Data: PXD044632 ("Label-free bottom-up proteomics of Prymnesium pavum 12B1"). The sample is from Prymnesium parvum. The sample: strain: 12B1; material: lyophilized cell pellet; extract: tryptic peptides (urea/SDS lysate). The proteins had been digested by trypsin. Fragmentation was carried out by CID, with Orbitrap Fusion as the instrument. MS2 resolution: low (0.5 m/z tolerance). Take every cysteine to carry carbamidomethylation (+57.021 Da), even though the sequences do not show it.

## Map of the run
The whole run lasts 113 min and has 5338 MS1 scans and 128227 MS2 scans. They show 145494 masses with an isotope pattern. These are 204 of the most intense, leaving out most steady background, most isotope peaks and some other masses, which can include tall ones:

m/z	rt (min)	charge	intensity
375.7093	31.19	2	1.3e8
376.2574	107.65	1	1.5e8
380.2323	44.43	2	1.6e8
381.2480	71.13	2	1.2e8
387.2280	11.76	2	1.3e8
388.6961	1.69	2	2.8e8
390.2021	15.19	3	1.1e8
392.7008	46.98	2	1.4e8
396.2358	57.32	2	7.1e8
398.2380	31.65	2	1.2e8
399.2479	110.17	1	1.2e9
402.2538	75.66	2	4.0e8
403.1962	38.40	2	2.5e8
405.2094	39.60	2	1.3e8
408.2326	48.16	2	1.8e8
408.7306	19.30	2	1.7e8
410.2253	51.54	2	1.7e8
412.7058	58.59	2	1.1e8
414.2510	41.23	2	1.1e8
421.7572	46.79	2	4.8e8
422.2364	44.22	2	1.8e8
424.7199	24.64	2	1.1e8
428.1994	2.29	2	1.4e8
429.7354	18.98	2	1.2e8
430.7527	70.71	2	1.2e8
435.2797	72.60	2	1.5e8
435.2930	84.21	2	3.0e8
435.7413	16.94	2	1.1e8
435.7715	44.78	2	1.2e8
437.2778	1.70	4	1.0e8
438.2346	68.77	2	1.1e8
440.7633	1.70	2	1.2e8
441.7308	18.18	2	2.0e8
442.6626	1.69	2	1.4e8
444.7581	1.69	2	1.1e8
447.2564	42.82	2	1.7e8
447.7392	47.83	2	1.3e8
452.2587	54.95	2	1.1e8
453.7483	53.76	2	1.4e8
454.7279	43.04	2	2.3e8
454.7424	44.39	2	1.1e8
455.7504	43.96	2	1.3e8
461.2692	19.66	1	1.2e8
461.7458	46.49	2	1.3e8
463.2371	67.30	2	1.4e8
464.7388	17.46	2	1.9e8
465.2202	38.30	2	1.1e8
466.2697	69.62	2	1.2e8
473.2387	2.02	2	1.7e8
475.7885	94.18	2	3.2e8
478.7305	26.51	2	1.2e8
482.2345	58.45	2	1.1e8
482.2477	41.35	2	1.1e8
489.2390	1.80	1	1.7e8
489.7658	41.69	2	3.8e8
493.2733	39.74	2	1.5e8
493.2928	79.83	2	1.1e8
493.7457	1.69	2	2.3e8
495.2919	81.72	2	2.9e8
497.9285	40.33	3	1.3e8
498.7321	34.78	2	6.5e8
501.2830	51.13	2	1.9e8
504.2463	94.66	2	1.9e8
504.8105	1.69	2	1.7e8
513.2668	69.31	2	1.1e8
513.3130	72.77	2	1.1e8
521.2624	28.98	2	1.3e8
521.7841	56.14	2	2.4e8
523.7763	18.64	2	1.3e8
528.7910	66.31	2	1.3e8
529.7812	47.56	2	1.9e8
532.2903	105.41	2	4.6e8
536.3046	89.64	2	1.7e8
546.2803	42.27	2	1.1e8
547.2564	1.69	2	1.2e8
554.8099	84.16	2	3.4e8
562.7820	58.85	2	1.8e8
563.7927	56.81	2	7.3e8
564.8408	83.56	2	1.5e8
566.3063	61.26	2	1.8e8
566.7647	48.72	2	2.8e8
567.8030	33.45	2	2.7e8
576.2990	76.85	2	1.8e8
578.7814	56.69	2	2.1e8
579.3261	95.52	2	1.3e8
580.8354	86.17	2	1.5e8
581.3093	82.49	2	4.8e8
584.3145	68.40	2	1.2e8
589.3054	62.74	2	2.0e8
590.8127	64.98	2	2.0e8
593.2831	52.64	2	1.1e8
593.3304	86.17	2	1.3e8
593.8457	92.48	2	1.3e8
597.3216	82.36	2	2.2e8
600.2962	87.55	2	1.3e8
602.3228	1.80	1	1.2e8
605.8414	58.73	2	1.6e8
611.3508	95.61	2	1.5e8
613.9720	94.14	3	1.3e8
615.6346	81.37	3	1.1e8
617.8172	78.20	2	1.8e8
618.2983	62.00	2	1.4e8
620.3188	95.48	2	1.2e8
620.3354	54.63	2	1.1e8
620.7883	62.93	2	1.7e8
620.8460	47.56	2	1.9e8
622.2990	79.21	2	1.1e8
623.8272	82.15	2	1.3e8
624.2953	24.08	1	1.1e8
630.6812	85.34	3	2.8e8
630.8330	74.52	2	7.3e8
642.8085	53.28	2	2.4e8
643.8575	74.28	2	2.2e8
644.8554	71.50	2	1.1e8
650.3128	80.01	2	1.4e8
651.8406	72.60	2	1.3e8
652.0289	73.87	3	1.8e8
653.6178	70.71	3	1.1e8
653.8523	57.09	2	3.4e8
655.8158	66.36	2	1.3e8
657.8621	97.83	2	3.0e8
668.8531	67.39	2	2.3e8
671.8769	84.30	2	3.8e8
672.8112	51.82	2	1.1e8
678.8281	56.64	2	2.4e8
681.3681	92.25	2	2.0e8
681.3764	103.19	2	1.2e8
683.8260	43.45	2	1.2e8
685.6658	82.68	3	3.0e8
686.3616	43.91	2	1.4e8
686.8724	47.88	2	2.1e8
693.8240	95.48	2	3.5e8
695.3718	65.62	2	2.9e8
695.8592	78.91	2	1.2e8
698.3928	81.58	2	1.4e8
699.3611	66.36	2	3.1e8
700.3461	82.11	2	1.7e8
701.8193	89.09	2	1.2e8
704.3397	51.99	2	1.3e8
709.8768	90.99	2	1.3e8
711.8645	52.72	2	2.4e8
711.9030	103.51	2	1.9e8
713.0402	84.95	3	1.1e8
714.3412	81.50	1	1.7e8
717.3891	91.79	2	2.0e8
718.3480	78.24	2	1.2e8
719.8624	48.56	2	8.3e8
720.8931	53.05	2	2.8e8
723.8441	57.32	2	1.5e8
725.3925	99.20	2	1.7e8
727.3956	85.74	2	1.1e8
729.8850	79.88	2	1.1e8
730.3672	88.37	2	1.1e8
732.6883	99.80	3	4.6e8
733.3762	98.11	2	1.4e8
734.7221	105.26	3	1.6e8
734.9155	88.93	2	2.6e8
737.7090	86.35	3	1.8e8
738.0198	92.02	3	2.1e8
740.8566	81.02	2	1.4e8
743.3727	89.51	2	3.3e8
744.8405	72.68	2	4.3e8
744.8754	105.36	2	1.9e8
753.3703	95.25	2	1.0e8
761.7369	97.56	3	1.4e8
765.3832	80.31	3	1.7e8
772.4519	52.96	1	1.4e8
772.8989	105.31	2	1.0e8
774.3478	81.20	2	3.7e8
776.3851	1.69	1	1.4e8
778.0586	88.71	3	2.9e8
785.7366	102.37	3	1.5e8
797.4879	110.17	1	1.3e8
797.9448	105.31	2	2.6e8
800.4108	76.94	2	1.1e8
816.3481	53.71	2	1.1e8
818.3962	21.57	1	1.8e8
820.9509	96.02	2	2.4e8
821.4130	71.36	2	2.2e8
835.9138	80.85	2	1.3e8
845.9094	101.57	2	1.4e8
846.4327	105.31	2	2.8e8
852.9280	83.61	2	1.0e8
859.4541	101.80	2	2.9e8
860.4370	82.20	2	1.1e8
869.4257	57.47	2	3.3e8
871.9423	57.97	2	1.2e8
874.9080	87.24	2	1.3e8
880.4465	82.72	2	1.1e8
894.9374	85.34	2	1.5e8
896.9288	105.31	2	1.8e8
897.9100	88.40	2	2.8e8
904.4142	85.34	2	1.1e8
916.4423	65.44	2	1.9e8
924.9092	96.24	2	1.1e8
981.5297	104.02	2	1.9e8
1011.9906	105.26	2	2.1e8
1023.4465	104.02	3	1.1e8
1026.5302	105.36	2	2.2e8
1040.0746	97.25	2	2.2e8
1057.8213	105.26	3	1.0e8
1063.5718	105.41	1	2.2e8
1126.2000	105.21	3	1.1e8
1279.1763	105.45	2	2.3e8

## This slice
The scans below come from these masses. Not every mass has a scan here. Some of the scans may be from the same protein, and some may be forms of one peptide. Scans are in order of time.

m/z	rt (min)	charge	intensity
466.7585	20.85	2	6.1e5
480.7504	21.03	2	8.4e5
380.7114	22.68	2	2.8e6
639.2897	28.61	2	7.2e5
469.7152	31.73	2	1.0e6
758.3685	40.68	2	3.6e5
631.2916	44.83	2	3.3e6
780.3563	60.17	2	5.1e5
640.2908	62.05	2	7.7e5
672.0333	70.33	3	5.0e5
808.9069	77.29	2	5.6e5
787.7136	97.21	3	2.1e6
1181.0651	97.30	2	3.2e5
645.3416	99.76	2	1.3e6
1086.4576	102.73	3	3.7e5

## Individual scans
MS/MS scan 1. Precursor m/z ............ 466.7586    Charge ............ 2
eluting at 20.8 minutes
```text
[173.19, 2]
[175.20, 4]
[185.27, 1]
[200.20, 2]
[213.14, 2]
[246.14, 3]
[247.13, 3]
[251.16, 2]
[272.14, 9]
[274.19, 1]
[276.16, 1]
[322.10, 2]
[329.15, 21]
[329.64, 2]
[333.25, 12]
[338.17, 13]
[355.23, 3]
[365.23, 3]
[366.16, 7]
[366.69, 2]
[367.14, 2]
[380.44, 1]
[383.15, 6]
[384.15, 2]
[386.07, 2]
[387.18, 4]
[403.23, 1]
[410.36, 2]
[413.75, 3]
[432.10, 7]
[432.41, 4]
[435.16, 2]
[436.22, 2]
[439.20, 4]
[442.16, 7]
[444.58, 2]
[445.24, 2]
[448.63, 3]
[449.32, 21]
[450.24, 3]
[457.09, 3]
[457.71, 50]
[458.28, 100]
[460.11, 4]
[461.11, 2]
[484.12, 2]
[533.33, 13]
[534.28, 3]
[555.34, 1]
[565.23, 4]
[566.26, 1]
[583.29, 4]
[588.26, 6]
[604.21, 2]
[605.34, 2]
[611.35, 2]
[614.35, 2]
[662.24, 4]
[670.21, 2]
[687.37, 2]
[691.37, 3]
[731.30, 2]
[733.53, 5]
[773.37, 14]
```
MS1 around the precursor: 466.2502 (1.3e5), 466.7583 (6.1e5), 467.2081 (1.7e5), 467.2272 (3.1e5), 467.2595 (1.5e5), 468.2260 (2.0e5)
Candidate sequences:
- KAELTGSAR (prob. 0.60)
Source protein: Acyl-coenzyme A thioesterase THEM4 (AB1Y20_004551, A0AB34IZG0), if the peptide is right
Peaks accounted for: y1 at 175.20, b5²⁺ at 272.14, b3 at 329.15, y3 at 333.25, p-H2O²⁺ at 457.71, b6-NH3 at 583.29, b7 at 687.37, y7 at 733.53

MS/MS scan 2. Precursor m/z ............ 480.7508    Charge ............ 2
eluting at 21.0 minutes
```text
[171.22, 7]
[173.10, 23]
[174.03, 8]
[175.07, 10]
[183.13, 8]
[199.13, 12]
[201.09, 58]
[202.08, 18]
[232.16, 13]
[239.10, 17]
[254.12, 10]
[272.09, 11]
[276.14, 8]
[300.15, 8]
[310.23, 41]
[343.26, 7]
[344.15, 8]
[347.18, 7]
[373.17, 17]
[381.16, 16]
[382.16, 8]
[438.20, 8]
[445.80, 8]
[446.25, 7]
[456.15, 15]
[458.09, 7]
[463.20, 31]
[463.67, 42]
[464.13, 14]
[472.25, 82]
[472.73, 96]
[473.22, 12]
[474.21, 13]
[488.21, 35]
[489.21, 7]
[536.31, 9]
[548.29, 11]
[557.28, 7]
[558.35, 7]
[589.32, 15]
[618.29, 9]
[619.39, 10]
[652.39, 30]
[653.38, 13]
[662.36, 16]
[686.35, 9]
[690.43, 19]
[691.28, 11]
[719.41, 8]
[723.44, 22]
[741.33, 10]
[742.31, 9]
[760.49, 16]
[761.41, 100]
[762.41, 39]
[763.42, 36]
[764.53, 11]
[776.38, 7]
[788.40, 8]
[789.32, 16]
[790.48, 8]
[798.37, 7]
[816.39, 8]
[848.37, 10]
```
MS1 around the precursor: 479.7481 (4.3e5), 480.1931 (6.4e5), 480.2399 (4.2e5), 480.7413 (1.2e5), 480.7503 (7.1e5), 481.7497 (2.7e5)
Candidate sequences:
- AEVNSAIEK (prob. 0.75)
Source protein: AAA+ ATPase domain-containing protein (AB1Y20_007240, A0AB34IX31), if the peptide is right
Peaks accounted for: a2 at 173.10, b2-H2O at 183.13, b2 at 201.09, a3 at 272.09, y2 at 276.14, b3 at 300.15, p-NH3²⁺ at 472.73, y7 at 760.49

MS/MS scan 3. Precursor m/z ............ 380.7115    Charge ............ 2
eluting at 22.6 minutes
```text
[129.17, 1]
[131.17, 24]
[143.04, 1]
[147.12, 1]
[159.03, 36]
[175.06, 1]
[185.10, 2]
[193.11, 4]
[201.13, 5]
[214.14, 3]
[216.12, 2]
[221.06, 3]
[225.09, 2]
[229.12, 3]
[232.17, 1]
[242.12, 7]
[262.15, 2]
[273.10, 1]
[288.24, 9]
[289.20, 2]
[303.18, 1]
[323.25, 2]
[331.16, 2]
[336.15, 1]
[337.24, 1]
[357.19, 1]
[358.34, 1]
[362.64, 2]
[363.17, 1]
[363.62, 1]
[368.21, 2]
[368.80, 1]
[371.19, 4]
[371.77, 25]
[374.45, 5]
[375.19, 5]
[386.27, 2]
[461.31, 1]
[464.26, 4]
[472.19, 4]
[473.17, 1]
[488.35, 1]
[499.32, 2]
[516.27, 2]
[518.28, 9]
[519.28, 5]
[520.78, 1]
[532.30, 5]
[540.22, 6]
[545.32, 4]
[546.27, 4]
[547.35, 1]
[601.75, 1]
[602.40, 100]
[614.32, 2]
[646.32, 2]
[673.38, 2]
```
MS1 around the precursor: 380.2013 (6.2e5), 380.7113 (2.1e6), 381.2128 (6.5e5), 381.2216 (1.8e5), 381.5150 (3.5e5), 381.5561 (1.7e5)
Candidate sequences:
- SAGGLIDK (prob. 0.99)
Source protein: J domain-containing protein (AB1Y20_017346, A0AB34JP33)
Peaks accounted for: a2 at 131.17, b2 at 159.03, y2 at 262.15, p-H2O²⁺ at 371.77, y3 at 375.19, y5 at 545.32, y6 at 602.40

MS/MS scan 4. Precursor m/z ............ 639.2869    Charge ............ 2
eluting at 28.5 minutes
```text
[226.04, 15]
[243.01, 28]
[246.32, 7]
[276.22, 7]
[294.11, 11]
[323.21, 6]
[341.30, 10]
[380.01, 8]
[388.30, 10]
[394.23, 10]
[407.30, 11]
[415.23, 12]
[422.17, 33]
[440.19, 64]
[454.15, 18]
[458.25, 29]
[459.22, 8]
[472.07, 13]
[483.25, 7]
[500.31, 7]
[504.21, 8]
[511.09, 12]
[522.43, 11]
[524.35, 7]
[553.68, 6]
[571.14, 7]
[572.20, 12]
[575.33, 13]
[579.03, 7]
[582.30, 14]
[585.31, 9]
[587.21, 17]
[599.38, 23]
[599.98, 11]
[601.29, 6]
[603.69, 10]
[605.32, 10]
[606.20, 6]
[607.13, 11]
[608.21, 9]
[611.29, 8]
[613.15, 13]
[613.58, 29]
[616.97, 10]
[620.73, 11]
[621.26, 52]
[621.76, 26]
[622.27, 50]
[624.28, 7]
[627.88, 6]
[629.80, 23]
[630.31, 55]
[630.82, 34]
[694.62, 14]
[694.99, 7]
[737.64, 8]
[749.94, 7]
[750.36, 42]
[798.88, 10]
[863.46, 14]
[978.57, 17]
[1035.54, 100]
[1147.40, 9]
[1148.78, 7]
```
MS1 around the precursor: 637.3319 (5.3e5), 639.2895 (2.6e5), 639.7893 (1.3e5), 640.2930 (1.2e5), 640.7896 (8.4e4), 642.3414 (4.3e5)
Candidate sequences:
- NQGDINNDIM(+15.99)K (prob. 0.99)
Source protein: J domain-containing protein (AB1Y20_017346, A0AB34JP33)
Peaks accounted for: b2-NH3 at 226.04, b2 at 243.01, y2-H2O at 276.22, y2 at 294.11, y3 at 407.30, b4 at 415.23, a5 at 500.31, y4 at 522.43, y10²⁺ at 582.30, b6-H2O at 624.28, p-H2O²⁺ at 630.31, y6 at 750.36, y7 at 863.46, y8 at 978.57, y9 at 1035.54

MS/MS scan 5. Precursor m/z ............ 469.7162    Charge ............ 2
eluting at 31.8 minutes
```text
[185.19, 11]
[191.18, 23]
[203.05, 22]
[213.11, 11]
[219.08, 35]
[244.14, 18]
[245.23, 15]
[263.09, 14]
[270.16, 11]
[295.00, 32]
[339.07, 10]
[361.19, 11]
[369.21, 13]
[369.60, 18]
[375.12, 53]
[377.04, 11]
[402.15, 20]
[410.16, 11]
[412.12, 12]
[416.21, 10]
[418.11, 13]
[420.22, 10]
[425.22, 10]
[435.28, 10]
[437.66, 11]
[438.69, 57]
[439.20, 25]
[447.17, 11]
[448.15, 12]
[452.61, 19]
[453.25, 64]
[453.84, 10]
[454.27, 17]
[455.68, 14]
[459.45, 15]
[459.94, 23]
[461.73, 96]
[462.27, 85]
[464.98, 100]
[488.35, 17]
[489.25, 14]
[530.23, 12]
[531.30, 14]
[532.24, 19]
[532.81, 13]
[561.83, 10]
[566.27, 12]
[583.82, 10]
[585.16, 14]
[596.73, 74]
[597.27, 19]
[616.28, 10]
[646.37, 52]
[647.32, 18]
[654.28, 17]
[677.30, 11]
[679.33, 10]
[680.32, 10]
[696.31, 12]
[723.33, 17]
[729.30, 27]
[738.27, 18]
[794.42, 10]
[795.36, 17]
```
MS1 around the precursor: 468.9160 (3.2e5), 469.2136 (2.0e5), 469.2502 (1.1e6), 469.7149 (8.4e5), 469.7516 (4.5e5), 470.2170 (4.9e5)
Candidate sequences: no peptide assigned

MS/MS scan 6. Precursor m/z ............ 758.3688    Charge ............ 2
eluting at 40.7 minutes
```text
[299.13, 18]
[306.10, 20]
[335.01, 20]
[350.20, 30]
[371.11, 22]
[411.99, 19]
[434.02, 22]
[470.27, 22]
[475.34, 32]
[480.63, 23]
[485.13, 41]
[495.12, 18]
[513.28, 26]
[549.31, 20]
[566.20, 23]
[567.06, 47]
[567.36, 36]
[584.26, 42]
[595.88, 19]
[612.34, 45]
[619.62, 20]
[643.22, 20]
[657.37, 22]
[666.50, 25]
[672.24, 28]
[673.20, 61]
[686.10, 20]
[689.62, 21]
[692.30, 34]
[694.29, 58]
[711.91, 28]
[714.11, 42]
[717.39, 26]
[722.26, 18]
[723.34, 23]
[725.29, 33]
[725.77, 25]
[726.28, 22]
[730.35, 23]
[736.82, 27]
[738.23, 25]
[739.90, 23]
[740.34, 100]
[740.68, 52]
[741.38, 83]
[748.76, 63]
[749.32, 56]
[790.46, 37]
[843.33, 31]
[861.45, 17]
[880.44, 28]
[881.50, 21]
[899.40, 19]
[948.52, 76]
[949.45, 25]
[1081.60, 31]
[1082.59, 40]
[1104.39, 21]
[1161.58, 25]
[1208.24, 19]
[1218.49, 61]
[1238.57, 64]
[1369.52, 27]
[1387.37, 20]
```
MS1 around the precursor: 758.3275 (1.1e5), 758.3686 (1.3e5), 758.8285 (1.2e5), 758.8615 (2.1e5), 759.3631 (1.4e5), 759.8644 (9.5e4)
Candidate sequences:
- TPVGGGVSAEEATANR (prob. 0.90)
Source protein: Hydroxyproline O-arabinosyltransferase-like domain-containing protein (AB1Y20_019780, A0AB34JV01)
Peaks accounted for: p-H2O²⁺ at 749.32, y7 at 790.46, y8 at 861.45, y9 at 948.52, y9 isotope at 949.45, y11 at 1104.39, y12 at 1161.58, y13 at 1218.49

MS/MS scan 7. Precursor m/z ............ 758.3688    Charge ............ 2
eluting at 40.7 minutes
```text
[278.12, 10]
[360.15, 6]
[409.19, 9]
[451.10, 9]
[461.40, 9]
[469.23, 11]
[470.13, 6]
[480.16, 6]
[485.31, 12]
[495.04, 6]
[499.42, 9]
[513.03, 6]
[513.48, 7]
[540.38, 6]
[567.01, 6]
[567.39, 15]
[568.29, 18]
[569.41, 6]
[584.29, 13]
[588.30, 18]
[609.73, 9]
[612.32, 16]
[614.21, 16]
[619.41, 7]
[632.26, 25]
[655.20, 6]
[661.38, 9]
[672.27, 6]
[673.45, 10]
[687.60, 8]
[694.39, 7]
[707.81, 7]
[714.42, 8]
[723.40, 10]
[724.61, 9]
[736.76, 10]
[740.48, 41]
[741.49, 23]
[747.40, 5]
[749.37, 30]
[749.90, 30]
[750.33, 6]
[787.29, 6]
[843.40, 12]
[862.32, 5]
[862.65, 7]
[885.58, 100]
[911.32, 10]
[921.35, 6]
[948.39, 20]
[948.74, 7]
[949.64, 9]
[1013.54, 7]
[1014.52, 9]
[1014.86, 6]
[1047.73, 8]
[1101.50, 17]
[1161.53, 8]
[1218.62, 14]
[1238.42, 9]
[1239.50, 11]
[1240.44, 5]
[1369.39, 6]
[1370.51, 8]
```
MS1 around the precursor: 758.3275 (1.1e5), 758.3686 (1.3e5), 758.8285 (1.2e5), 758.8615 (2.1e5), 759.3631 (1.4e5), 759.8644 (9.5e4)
Same precursor as scan 6 and at about the same time. The peaks in common include that scan's y9, y12 and y13.
Candidate sequences:
- TPVGGGVSAEEATANR (prob. 0.99)
Source protein: Hydroxyproline O-arabinosyltransferase-like domain-containing protein (AB1Y20_019780, A0AB34JV01)
Peaks accounted for: y3 at 360.15, b6-H2O at 451.10, y4 at 461.40, b6 at 469.23, a7 at 540.38, b7 at 568.29, b7 isotope at 569.41, y13²⁺ at 609.73, b8 at 655.20, y6 at 661.38, y15²⁺ at 707.81, p-H2O²⁺ at 749.37, y8-H2O at 843.40, y9 at 948.39, y10 at 1047.73, y12 at 1161.53, y13 at 1218.62

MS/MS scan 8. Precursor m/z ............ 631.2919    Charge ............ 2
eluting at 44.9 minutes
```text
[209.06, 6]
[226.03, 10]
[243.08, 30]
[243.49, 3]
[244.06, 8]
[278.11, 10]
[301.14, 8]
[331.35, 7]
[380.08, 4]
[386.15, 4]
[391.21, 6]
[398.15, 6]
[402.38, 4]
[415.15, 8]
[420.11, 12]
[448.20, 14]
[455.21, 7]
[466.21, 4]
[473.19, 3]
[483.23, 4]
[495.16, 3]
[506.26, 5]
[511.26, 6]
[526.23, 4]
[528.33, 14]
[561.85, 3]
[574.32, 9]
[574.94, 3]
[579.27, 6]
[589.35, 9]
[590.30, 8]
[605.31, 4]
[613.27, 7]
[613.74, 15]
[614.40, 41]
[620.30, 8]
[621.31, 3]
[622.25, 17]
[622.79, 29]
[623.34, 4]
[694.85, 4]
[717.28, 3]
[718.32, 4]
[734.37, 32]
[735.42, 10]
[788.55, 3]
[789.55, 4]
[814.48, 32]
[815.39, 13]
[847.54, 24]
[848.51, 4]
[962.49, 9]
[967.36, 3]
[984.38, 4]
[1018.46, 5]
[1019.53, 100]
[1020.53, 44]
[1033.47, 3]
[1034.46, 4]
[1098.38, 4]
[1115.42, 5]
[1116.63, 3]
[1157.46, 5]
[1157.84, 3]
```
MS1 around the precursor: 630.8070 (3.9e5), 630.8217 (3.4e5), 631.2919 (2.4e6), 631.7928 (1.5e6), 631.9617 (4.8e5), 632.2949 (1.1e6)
Relative to scan 4, this peptide measures about 15.99 Da lighter. Recurring here: that scan's b2 and b4. Moved by the same mass: that scan's y2 to 278.11, y3 to 391.21, y4 to 506.26, y6 to 734.37, y7 to 847.54.
Candidate sequences:
- NQGDINNDIMK (prob. 0.99)
Source protein: J domain-containing protein (AB1Y20_017346, A0AB34JP33)
Peaks accounted for: b2-NH3 at 226.03, b2 at 243.08, y2 at 278.11, y3 at 391.21, b4-NH3 at 398.15, b4 at 415.15, y4 at 506.26, b5-NH3 at 511.26, b5 at 528.33, y10²⁺ at 574.32, y5 at 620.30, y5 isotope at 621.31, p-H2O²⁺ at 622.25, y6-NH3 at 717.28, y6 at 734.37, y6 isotope at 735.42, y7 at 847.54, y7 isotope at 848.51, y8 at 962.49, b9-NH3 at 967.36, b9 at 984.38, y9 at 1019.53, y9 isotope at 1020.53, b10-NH3 at 1098.38, b10 at 1115.42

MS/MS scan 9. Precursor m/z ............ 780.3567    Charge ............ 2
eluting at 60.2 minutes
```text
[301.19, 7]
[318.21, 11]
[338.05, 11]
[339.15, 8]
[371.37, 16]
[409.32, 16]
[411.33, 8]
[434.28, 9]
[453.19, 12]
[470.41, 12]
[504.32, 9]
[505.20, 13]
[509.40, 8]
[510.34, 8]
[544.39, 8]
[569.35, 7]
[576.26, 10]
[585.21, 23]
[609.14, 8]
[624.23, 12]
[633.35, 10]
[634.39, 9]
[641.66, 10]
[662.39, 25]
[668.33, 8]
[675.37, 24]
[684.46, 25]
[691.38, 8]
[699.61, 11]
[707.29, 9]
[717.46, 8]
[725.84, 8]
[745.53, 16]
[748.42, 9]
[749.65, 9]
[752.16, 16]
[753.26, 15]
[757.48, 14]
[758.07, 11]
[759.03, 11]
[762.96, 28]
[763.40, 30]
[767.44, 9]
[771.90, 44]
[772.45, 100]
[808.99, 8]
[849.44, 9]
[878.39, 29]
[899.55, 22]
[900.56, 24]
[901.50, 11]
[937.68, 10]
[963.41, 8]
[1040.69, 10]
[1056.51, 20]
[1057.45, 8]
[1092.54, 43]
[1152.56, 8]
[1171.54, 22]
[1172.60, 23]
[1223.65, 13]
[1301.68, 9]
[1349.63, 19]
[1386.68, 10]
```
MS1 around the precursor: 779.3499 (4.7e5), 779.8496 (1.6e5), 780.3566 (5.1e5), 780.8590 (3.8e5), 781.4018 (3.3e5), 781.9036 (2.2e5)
Candidate sequences:
- FLEDGVM(+15.99)QNTAYR (prob. 0.90)
Source protein: J domain-containing protein (AB1Y20_017346, A0AB34JP33)
Peaks accounted for: y2 at 338.05, y3 at 409.32, b4 at 505.20, b5-H2O at 544.39, y5 at 624.23, y6 at 752.16, y7 at 899.55, y10-H2O at 1152.56

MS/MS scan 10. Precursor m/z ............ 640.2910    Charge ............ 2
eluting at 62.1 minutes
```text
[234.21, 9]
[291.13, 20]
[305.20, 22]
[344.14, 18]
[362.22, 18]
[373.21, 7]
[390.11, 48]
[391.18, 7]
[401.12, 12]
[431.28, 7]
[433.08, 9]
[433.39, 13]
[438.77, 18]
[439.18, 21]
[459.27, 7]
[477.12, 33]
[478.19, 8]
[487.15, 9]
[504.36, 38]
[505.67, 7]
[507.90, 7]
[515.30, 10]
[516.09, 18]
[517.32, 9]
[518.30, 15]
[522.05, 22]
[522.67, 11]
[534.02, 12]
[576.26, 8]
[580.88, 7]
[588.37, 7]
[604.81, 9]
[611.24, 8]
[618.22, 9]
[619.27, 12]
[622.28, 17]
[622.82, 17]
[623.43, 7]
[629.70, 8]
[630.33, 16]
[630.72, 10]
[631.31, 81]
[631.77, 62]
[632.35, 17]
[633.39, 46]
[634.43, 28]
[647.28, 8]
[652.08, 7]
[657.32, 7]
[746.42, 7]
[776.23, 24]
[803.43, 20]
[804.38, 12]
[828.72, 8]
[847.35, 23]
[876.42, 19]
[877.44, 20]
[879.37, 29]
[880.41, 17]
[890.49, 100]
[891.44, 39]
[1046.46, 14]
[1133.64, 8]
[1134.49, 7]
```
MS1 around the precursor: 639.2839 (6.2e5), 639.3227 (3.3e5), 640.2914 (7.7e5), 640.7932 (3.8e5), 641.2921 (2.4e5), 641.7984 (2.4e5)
Candidate sequences: no confident match

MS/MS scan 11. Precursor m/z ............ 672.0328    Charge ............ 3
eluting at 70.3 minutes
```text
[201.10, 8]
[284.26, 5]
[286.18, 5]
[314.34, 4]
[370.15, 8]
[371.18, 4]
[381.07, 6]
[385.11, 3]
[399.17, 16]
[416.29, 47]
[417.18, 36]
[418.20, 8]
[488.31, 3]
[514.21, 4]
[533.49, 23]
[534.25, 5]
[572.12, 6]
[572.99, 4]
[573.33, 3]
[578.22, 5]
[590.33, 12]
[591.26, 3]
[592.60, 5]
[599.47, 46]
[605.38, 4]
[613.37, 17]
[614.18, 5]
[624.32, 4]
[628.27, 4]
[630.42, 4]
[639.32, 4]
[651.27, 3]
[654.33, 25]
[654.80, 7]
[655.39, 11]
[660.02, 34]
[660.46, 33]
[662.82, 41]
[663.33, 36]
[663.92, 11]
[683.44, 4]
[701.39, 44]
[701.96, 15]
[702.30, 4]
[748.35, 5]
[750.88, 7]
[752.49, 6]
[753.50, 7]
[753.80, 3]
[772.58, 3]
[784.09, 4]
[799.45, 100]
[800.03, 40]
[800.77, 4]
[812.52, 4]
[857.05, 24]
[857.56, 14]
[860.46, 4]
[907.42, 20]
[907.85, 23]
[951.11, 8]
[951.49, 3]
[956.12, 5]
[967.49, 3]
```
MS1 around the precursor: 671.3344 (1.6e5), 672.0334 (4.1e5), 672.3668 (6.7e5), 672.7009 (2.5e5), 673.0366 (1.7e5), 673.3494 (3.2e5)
Candidate sequences:
- LSTDPVPSGSQYKPVVLAR (prob. 0.90)
Source protein: Uncharacterized protein (AB1Y20_008197, A0AB34IVX6)
Peaks accounted for: b2 at 201.10, b4-H2O or b8²⁺ at 399.17, b5 at 514.21, y15³⁺ at 533.49, b6 at 613.37, b6 isotope at 614.18, y6 at 654.33, y13²⁺ at 701.39, y14²⁺ at 750.88, y15²⁺ at 799.45, y16²⁺ at 857.05, y17²⁺ at 907.85, y18²⁺ at 951.11

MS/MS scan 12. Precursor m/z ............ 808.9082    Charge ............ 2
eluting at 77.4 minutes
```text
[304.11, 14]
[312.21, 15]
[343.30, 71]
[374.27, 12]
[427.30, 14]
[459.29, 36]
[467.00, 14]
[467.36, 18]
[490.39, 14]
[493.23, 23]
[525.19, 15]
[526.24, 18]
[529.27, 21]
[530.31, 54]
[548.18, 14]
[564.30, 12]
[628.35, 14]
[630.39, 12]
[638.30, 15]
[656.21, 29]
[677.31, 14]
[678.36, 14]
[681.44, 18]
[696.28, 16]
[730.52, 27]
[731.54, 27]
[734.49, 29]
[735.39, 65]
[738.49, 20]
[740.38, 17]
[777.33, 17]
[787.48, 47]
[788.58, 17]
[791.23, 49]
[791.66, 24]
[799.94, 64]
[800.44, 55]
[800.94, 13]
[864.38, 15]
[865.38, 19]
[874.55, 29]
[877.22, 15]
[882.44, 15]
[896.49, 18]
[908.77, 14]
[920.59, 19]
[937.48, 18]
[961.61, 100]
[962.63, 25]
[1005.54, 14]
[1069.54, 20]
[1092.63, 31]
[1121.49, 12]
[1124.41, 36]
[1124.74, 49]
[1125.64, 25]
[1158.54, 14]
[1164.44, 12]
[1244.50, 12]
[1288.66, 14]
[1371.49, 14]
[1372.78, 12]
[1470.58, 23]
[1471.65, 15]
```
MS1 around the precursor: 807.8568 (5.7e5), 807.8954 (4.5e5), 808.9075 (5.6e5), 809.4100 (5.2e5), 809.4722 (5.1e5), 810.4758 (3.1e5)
Candidate sequences:
- ISEYYSSGSIANVVK (prob. 0.99)
Source protein: AAA+ ATPase domain-containing protein (AB1Y20_007240, A0AB34IX31)
Peaks accounted for: b3-H2O at 312.21, y4 at 459.29, b4 at 493.23, y5 at 530.31, a5 at 628.35, b5-H2O at 638.30, b5 at 656.21, y7 at 730.52, y8 at 787.48, y8 isotope at 788.58, p-H2O²⁺ at 799.94, y9 at 874.55, y10 at 961.61, y10 isotope at 962.63, b10-H2O at 1069.54, y11 at 1124.74, y11 isotope at 1125.64, b11 at 1158.54, b13 at 1371.49, b14 at 1470.58, b14 isotope at 1471.65

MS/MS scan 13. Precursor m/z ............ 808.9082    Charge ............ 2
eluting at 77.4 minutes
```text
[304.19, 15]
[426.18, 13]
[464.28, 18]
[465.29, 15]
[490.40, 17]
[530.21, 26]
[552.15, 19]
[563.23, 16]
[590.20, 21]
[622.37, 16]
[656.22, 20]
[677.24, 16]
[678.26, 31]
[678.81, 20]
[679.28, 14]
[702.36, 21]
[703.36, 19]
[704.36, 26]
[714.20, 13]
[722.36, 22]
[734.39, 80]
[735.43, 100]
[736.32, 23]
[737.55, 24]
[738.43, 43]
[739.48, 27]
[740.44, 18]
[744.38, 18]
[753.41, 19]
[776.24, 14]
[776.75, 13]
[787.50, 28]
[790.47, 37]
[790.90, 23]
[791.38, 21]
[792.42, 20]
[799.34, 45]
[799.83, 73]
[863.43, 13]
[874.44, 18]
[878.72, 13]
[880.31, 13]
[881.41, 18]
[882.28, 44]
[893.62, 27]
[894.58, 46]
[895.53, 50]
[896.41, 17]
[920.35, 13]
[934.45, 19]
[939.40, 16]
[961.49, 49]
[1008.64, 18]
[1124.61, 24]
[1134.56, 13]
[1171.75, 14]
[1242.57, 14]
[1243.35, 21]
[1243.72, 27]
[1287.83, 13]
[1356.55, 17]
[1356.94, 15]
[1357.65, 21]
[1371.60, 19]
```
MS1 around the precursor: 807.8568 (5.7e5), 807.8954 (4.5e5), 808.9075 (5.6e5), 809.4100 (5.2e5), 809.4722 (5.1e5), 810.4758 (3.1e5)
The same precursor as scan 12 and at about the same time. The peaks in common include scan 12's b5, b13, y5, y8, y9, y10 and y11.
Candidate sequences:
- ISEYYSSGSIANVVK (prob. 0.90)
Source protein: AAA+ ATPase domain-containing protein (AB1Y20_007240, A0AB34IX31)
Peaks accounted for: y5 at 530.21, b5 at 656.22, y8 at 787.50, p-H2O²⁺ at 799.83, y9 at 874.44, y10 at 961.49, y11 at 1124.61, y12 at 1287.83, b13 at 1371.60

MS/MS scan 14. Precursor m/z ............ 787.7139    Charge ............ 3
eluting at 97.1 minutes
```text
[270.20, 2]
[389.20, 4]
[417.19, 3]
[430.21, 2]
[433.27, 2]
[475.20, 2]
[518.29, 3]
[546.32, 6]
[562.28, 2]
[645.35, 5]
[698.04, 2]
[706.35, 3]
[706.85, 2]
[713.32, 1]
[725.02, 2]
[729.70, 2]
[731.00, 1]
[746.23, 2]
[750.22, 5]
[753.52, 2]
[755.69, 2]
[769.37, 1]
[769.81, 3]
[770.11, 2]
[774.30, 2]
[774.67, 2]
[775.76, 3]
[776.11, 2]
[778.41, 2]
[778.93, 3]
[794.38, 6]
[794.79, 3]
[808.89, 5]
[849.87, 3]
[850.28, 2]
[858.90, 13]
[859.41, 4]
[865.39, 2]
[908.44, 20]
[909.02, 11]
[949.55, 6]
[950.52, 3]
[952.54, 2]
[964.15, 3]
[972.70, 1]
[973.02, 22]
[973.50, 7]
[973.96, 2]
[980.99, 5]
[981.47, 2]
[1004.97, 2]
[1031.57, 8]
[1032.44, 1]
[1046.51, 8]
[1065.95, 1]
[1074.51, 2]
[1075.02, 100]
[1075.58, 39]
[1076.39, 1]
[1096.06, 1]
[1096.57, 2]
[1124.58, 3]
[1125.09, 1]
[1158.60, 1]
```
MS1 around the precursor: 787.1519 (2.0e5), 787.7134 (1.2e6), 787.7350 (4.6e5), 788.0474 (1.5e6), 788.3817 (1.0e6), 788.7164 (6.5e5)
Candidate sequences:
- IVGFEVEPSSIEHEYSQPWK (prob. 0.99)
Source protein: Transmembrane 9 superfamily member (AB1Y20_002246, A0AB34JB75)
Peaks accounted for: b3 at 270.20, b4 at 417.19, y3 at 430.21, a5 at 518.29, b5 at 546.32, b7 at 774.30, y13²⁺ at 794.38, y14²⁺ or b15²⁺ at 858.90, y15²⁺ at 908.44, y16²⁺ at 973.02, y17²⁺ at 1046.51, y8 at 1074.51, y18²⁺ at 1075.02, y19²⁺ at 1124.58, b11 at 1158.60

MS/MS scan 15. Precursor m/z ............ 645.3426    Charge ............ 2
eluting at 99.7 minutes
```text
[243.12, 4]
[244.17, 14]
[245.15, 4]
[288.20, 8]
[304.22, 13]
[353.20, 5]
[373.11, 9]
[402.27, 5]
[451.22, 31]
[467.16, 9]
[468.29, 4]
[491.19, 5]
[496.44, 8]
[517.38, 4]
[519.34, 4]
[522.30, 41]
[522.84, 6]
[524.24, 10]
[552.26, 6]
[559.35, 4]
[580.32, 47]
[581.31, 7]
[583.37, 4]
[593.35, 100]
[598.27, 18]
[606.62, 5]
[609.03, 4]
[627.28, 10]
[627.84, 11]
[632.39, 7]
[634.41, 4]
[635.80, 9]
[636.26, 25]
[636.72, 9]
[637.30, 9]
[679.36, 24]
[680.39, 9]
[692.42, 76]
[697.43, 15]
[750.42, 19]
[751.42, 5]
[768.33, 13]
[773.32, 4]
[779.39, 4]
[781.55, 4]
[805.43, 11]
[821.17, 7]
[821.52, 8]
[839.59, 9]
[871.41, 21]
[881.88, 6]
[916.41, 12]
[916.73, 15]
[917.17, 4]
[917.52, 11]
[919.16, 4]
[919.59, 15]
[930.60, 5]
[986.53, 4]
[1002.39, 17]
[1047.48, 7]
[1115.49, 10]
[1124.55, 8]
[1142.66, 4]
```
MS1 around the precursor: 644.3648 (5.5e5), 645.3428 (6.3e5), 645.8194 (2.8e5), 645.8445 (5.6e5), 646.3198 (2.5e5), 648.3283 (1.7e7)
Candidate sequences:
- ELQNLVAAFER (prob. 0.99)
Source protein: AAA+ ATPase domain-containing protein (AB1Y20_007240, A0AB34IX31)
Peaks accounted for: b2 at 243.12, y2 at 304.22, b3-H2O at 353.20, y3 at 451.22, b4-H2O at 467.16, y4 at 522.30, y9²⁺ at 524.24, b5-H2O at 580.32, y5 at 593.35, b5 at 598.27, p-H2O²⁺ at 636.26, b6-H2O at 679.36, y6 at 692.42, b6 at 697.43, b7-H2O at 750.42, b7 at 768.33, y7 at 805.43, b8-H2O at 821.52, b8 at 839.59, y8 at 919.59, b9 at 986.53, b10 at 1115.49, y10-H2O at 1142.66

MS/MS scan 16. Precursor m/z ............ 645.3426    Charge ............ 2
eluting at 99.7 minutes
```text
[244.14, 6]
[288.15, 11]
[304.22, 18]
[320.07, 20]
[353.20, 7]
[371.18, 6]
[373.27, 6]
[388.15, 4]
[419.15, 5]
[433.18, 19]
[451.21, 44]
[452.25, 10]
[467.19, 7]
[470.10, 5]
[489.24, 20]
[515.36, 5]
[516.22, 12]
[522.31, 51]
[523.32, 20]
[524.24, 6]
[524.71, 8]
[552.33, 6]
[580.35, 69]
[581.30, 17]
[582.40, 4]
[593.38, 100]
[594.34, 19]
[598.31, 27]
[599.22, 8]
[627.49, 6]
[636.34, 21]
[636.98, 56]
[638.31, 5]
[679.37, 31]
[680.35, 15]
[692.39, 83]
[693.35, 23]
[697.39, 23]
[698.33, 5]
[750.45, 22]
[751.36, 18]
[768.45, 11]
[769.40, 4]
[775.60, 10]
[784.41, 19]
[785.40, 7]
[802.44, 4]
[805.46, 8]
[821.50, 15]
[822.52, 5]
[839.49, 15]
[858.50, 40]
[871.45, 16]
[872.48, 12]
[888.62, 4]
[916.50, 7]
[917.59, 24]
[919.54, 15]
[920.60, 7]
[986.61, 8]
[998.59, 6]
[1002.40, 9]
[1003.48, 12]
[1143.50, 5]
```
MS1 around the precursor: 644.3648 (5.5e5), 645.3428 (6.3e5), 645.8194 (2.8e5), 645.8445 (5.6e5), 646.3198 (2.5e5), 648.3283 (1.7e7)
The same precursor as scan 15 and at about the same time. The peaks in common include scan 15's b9, y2, y3, y4, y5, y6, y7 and y8.
Candidate sequences:
- ELQNLVAAFER (prob. 0.99)
Source protein: AAA+ ATPase domain-containing protein (AB1Y20_007240, A0AB34IX31)
Peaks accounted for: y2 at 304.22, b3-H2O at 353.20, b3 at 371.18, y3-H2O at 433.18, y3 at 451.21, y3 isotope at 452.25, b4-H2O at 467.19, y4 at 522.31, y4 isotope at 523.32, b5-H2O at 580.35, y5 at 593.38, y5 isotope at 594.34, b5 at 598.31, b5 isotope at 599.22, p-H2O²⁺ at 636.34, b6-H2O at 679.37, y6 at 692.39, y6 isotope at 693.35, b6 at 697.39, b6 isotope at 698.33, b7-H2O at 750.45, b7 at 768.45, b7 isotope at 769.40, y7 at 805.46, b8-H2O at 821.50, b8 at 839.49, y8 at 919.54, y8 isotope at 920.60, b9 at 986.61

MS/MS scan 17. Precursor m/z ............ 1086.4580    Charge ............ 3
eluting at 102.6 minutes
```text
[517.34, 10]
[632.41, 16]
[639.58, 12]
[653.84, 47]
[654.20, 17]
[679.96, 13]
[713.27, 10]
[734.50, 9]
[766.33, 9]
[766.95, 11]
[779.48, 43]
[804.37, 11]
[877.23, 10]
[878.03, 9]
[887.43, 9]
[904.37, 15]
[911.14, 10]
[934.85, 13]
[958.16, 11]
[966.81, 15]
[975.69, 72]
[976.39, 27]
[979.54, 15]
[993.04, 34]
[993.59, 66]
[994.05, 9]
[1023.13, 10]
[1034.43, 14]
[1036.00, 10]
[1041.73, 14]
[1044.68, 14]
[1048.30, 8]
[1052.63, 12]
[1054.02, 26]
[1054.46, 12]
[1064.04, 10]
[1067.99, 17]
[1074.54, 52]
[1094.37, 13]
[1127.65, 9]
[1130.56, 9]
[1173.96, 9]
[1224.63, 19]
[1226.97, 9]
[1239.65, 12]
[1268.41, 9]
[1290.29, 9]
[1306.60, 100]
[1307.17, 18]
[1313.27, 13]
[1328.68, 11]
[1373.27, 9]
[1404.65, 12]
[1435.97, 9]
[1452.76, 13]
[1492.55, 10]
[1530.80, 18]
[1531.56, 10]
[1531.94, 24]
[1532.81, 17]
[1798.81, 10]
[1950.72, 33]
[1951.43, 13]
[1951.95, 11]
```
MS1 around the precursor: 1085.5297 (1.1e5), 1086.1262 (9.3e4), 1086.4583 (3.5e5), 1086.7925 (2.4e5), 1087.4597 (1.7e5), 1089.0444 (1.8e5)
Candidate sequences:
- HLPDDPNWVDTDDEDGEPDDSIFDEQLK isolated at M+1 (prob. 0.90)
Source protein: J domain-containing protein (AB1Y20_017346, A0AB34JP33)
Peaks accounted for: y4 at 517.34, y5 at 632.41, y11²⁺ at 653.84, y6 at 779.48, y14²⁺ at 804.37, b17²⁺ or b8 at 975.69, y8 at 979.54, y18²⁺ at 1034.43, b9 at 1074.54, y9 at 1094.37, b20-H2O²⁺ at 1130.56, b21-H2O²⁺ at 1173.96, b22²⁺ at 1239.65, y11 at 1306.60, b23²⁺ at 1313.27, b17 at 1950.72

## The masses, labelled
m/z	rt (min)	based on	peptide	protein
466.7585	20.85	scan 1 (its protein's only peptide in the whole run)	KAELTGSAR (uncertain)	Acyl-coenzyme A thioesterase THEM4 (A0AB34IZG0), if the peptide is right (rests on one peptide)
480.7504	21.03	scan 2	AEVNSAIEK (uncertain)	AAA+ ATPase domain-containing protein (A0AB34IX31), if the peptide is right
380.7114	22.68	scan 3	SAGGLIDK	J domain-containing protein (A0AB34JP33)
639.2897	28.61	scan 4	NQGDINNDIM(+15.99)K	J domain-containing protein (A0AB34JP33)
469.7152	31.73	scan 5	not assigned	-
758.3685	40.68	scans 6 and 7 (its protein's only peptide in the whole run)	TPVGGGVSAEEATANR	Hydroxyproline O-arabinosyltransferase-like domain-containing protein (A0AB34JV01) (rests on one peptide)
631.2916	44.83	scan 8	NQGDINNDIMK	J domain-containing protein (A0AB34JP33)
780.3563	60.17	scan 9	FLEDGVM(+15.99)QNTAYR	J domain-containing protein (A0AB34JP33)
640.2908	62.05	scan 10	not assigned	-
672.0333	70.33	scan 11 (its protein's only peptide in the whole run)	LSTDPVPSGSQYKPVVLAR	Uncharacterized protein (A0AB34IVX6) (rests on one peptide)
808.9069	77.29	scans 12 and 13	ISEYYSSGSIANVVK	AAA+ ATPase domain-containing protein (A0AB34IX31)
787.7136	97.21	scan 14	IVGFEVEPSSIEHEYSQPWK	Transmembrane 9 superfamily member (A0AB34JB75)
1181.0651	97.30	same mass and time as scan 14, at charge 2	IVGFEVEPSSIEHEYSQPWK	Transmembrane 9 superfamily member (A0AB34JB75)
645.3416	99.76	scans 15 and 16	ELQNLVAAFER	AAA+ ATPase domain-containing protein (A0AB34IX31)
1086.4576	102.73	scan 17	HLPDDPNWVDTDDEDGEPDDSIFDEQLK isolated at M+1	J domain-containing protein (A0AB34JP33)

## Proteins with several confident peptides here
- Scans 3, 4, 8, 9 and 17: 4 peptides of J domain-containing protein (AB1Y20_017346, A0AB34JP33). These scans cover residues 220-232, 284-294, 387-394 and 458-485 of its 777 residues.
- Scans 12, 13, 15 and 16: 2 peptides of AAA+ ATPase domain-containing protein (AB1Y20_007240, A0AB34IX31). These scans cover residues 450-460 and 775-789 of its 867 residues. Scan 2 may belong here too.